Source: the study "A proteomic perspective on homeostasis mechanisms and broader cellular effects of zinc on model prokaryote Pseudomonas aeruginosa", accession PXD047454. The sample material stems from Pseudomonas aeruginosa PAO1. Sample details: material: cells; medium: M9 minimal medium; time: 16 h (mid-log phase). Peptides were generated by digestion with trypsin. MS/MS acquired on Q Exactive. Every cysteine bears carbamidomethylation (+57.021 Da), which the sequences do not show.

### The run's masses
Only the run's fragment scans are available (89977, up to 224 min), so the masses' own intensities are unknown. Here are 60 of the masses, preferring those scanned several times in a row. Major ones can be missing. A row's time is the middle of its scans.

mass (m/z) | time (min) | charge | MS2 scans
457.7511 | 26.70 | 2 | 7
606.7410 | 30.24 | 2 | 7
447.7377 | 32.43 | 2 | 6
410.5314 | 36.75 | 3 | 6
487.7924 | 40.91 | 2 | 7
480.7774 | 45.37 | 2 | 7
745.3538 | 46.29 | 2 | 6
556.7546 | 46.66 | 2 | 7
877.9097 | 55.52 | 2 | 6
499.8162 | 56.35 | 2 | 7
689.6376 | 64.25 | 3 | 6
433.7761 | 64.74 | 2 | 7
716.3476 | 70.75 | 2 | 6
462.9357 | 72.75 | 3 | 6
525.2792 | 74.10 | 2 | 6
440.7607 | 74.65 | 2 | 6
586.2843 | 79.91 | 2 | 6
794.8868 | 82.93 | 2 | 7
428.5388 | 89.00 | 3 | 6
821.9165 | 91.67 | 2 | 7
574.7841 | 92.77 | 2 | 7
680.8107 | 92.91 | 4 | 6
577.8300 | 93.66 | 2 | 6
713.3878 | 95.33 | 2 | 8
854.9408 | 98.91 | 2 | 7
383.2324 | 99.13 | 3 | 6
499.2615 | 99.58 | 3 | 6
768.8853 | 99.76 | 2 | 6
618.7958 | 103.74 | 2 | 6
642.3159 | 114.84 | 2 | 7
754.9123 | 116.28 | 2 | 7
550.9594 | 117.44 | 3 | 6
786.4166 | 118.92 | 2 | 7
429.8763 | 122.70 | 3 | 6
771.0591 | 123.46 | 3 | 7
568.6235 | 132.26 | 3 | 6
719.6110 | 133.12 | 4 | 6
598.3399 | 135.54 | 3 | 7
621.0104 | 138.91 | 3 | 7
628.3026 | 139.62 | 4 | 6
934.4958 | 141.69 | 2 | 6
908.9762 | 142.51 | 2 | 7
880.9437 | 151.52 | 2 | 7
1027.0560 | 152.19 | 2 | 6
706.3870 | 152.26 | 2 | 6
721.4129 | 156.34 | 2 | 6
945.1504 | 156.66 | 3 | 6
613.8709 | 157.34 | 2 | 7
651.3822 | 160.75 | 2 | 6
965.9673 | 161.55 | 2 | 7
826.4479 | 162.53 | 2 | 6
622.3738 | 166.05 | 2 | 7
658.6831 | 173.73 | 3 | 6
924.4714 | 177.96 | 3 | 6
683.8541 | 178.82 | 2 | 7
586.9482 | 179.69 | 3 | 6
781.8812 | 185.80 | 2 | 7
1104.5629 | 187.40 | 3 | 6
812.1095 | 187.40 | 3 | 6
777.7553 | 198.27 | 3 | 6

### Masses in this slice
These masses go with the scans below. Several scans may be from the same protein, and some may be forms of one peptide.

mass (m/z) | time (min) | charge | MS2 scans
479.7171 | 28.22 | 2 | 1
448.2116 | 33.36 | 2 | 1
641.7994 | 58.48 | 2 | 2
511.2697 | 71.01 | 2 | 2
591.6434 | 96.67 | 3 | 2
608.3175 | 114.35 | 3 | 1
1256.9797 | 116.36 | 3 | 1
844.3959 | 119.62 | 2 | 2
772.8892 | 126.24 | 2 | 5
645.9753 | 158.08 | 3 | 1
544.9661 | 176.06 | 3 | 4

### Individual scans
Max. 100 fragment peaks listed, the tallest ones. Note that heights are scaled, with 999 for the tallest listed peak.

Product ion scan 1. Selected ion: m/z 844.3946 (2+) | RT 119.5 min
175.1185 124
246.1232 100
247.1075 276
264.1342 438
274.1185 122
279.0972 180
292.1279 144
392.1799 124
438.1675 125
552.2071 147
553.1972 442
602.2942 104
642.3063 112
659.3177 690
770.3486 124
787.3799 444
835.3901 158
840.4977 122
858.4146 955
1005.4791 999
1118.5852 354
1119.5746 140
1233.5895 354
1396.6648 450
Fragment assignments: 175.12 -> y1; 602.29 -> y6; 659.32 -> y7; 787.38 -> y8; 858.41 -> y9; 1005.48 -> y10; 1118.59 -> y11; 1233.59 -> y12; 1396.66 -> y13; 292.13 -> b2; 770.35 -> y8-NH3; 274.12 -> b2-H2O; 438.17 -> b3-NH3; 552.21 -> b4-H2O; 553.20 -> b4-NH3; 264.13 -> a2; 835.39 -> prec-H2O^2+; 279.10 -> internal YD; 392.18 -> internal YDL
Possible identities: {"QYYDLFAQGGGQNAR": "99%"}

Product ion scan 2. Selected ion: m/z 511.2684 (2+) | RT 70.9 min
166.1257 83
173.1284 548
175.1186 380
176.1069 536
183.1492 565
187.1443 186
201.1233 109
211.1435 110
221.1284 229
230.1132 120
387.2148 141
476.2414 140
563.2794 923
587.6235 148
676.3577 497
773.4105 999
Fragment assignments: 175.12 -> y1; 476.24 -> y4; 563.28 -> y5; 676.36 -> y6; 773.41 -> y7; 387.21 -> y7^2+; 230.11 -> y4-NH3^2+; 221.13 -> a2; 173.13 -> internal LS-CO; 183.15 -> internal PL-CO; 201.12 -> internal LS; 211.14 -> internal PL
Possible identities: {"FTPLSATER": "99%"}

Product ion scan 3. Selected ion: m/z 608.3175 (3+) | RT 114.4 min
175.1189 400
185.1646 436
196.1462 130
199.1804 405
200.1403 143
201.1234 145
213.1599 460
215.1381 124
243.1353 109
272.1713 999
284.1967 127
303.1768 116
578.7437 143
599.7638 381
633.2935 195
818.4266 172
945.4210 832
Fragment assignments: nothing assigned
Possible identities: none found

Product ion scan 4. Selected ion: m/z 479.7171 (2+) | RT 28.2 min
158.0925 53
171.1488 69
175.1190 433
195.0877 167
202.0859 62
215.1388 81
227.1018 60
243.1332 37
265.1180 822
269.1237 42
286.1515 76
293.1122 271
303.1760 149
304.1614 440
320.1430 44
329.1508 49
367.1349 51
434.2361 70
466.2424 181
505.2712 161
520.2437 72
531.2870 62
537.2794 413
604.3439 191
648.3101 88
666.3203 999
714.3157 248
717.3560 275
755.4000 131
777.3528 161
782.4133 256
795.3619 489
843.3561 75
Fragment assignments: 175.12 -> y1; 303.18 -> y2; 466.24 -> y3; 537.28 -> y4; 666.32 -> y5; 795.36 -> y6; 293.11 -> b2; 158.09 -> y1-NH3; 286.15 -> y2-NH3; 520.24 -> y4-NH3; 648.31 -> y5-H2O; 777.35 -> y6-H2O; 265.12 -> a2
Possible identities: {"YEEAYQR": "99%"}

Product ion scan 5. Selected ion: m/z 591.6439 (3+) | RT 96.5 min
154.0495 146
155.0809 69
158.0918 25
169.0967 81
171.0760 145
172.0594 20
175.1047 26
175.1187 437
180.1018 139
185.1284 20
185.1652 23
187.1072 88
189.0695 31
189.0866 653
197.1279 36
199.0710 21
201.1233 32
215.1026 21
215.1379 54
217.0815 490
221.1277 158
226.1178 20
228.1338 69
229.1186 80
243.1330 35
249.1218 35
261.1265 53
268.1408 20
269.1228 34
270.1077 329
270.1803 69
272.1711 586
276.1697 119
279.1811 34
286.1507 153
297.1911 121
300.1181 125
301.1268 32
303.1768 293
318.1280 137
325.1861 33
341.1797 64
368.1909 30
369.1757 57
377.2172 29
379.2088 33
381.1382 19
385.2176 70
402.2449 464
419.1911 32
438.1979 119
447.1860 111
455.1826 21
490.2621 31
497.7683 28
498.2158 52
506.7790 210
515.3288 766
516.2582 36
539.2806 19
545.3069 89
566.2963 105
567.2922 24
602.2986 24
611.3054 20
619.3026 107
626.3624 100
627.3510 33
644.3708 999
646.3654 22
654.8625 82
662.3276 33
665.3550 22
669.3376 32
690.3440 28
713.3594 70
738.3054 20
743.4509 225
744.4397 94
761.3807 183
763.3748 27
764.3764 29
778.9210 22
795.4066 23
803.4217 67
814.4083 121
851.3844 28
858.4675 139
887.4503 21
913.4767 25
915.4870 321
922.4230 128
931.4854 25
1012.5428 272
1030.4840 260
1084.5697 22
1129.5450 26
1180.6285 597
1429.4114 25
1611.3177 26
Fragment assignments: 175.12 -> y1; 303.18 -> y2; 402.24 -> y3; 515.33 -> y4; 644.37 -> y5; 858.47 -> y7; 915.49 -> y8; 1012.54 -> y9; 506.78 -> y9^2+; 1180.63 -> y11; 654.86 -> y12^2+; 778.92 -> y14^2+; 217.08 -> b2; 318.13 -> b3; 690.34 -> b6; 761.38 -> b7; 1030.48 -> b10; 1129.55 -> b11; 158.09 -> y1-NH3; 286.15 -> y2-NH3; 385.22 -> y3-NH3; 626.36 -> y5-H2O; 497.77 -> y9-H2O^2+; 199.07 -> b2-H2O; 300.12 -> b3-H2O; 447.19 -> b4-H2O; 189.09 -> a2; 155.08 -> internal PG; 169.10 -> internal PA; 187.11 -> internal DV-CO; 201.12 -> internal VE-CO; 215.10 -> internal DV; 215.14 -> internal EL-CO; 221.13 -> internal TF-CO; 226.12 -> internal APG; 228.13 -> internal VQ; 229.12 -> internal VE; 243.13 -> internal EL; 249.12 -> internal TF; 270.11 -> internal PGD; 276.17 -> internal FK; 297.19 -> internal KPA; 369.18 -> internal PGDV; 377.22 -> internal TFK; 438.20 -> internal PAPGD; 498.22 -> internal PGDVE; 611.31 -> internal PGDVEL
Possible identities: {"SETFKPAPGDVELVQR": "99%"}

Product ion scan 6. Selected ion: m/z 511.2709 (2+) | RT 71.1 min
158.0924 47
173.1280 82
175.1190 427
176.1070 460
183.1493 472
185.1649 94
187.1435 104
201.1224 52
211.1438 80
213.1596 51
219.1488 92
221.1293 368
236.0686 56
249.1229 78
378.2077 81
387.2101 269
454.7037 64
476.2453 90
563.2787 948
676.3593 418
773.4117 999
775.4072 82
The same precursor as scan 2 and at about the same time. Recurring here: scan 2's y1, y4, y5, y6, y7 and y7^2+.
Fragment assignments: 175.12 -> y1; 476.25 -> y4; 563.28 -> y5; 676.36 -> y6; 773.41 -> y7; 387.21 -> y7^2+; 249.12 -> b2; 158.09 -> y1-NH3; 378.21 -> y7-H2O^2+; 221.13 -> a2; 173.13 -> internal LS-CO; 183.15 -> internal PL-CO; 201.12 -> internal LS; 211.14 -> internal PL
Possible identities: {"FTPLSATER": "99%"}

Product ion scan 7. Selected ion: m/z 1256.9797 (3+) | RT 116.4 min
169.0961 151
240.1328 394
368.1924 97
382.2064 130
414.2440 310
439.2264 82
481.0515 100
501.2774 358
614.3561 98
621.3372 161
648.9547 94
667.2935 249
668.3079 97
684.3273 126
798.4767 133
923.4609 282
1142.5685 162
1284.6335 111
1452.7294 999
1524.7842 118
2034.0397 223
Fragment assignments: nothing assigned
Possible identities: no reliable match

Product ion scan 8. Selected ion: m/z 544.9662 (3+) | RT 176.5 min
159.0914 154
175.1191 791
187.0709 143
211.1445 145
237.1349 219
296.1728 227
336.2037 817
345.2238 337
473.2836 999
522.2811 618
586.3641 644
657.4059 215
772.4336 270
Fragment assignments: 175.12 -> y1; 345.22 -> y3; 473.28 -> y4; 586.36 -> y5; 657.41 -> y6; 772.43 -> y7; 237.13 -> b2; 336.20 -> b3; 522.28 -> b4; 187.07 -> internal DA; 211.14 -> internal PL; 159.09 -> imm(W)
Possible identities: {"VHVWPLEDALQAVR": "99%"}

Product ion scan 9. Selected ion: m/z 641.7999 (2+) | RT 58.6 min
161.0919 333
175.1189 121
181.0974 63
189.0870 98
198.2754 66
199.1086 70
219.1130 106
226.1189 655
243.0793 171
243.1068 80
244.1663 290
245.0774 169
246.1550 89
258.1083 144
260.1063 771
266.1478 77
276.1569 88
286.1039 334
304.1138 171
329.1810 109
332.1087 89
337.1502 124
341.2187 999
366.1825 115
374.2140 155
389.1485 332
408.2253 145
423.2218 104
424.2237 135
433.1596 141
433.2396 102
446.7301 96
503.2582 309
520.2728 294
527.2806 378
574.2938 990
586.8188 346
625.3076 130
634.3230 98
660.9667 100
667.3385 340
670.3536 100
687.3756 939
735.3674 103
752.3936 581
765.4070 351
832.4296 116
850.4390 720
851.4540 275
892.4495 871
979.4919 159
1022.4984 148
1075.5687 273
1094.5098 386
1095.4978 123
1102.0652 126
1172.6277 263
Fragment assignments: 175.12 -> y1; 246.16 -> y2; 374.21 -> y3; 503.26 -> y4; 574.29 -> y5; 687.38 -> y6; 850.44 -> y7; 979.49 -> y8; 1094.51 -> y9; 189.09 -> b2; 304.11 -> b3; 433.16 -> b4; 670.35 -> y6-NH3; 832.43 -> y7-H2O; 286.10 -> b3-H2O; 161.09 -> a2; 332.11 -> internal SDE
Possible identities: {"TSDEYLAEQAR": "99%"}

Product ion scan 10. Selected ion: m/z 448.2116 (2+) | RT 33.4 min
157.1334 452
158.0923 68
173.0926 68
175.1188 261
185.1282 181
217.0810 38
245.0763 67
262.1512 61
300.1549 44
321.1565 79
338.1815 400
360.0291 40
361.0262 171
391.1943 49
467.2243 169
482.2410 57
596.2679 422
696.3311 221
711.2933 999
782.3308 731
Fragment assignments: 175.12 -> y1; 338.18 -> y2; 467.22 -> y3; 596.27 -> y4; 711.29 -> y5; 782.33 -> y6; 185.13 -> b2; 300.15 -> b3; 158.09 -> y1-NH3; 321.16 -> y2-NH3; 157.13 -> a2; 217.08 -> internal DE-CO; 245.08 -> internal DE
Possible identities: {"LADEEYR": "99%"}

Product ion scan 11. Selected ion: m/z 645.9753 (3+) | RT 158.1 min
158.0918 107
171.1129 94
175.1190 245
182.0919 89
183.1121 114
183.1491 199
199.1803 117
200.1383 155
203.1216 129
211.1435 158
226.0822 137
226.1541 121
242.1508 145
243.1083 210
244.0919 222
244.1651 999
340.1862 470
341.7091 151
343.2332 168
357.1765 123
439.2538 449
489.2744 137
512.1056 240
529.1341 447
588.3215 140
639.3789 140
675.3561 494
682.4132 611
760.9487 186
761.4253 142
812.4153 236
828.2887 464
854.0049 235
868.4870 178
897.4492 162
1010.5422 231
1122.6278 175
Fragment assignments: nothing assigned
Possible identities: no reliable match

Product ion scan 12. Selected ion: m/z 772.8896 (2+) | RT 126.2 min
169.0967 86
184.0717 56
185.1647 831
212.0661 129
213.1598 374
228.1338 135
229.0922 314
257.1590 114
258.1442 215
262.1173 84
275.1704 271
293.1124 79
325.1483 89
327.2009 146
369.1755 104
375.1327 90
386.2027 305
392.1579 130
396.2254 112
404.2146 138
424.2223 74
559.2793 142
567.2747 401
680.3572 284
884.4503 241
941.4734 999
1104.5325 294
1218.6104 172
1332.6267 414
Fragment assignments: 275.17 -> y2; 404.21 -> y3; 567.27 -> y4; 680.36 -> y5; 884.45 -> y7; 941.47 -> y8; 1104.53 -> y9; 1332.63 -> y11; 213.16 -> b2; 327.20 -> b3; 257.16 -> y2-H2O; 258.14 -> y2-NH3; 386.20 -> y3-H2O; 424.22 -> b4-NH3; 185.16 -> a2; 228.13 -> internal LN; 229.09 -> internal NN; 262.12 -> internal GGF; 293.11 -> internal YE; 392.16 -> internal NNY
Possible identities: {"VLNNYGGFLYEQK": "99%"}

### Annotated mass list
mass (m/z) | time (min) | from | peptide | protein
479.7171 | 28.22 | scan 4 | YEEAYQR | pilF
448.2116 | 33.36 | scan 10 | LADEEYR | pilF
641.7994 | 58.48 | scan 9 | TSDEYLAEQAR | Peptidase S49 domain-containing protein (A0A3M5E6Q1)
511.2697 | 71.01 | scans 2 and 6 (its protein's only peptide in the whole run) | FTPLSATER | Probable amino acid-binding protein (Q9HXE8) (rests on one peptide)
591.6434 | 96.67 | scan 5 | SETFKPAPGDVELVQR | aspP
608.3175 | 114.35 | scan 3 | unlabelled | -
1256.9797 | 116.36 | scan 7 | unlabelled | -
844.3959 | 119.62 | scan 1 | QYYDLFAQGGGQNAR | pilF
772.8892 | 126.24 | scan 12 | VLNNYGGFLYEQK | pilF
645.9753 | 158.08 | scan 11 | unlabelled | -
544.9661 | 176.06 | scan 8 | VHVWPLEDALQAVR | aspP

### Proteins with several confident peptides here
- Scans 1, 4, 10 and 12: 4 peptides of Type IV pilus assembly protein PilF (pilF, Q9HXJ2). These scans cover residues 89-95, 107-119, 121-127 and 196-210 of its 252 residues.
- Scans 5 and 8: 2 peptides of ADP-ribose pyrophosphatase (aspP, Q9HUJ4). These scans cover residues 2-17 and 164-177 of its 205 residues.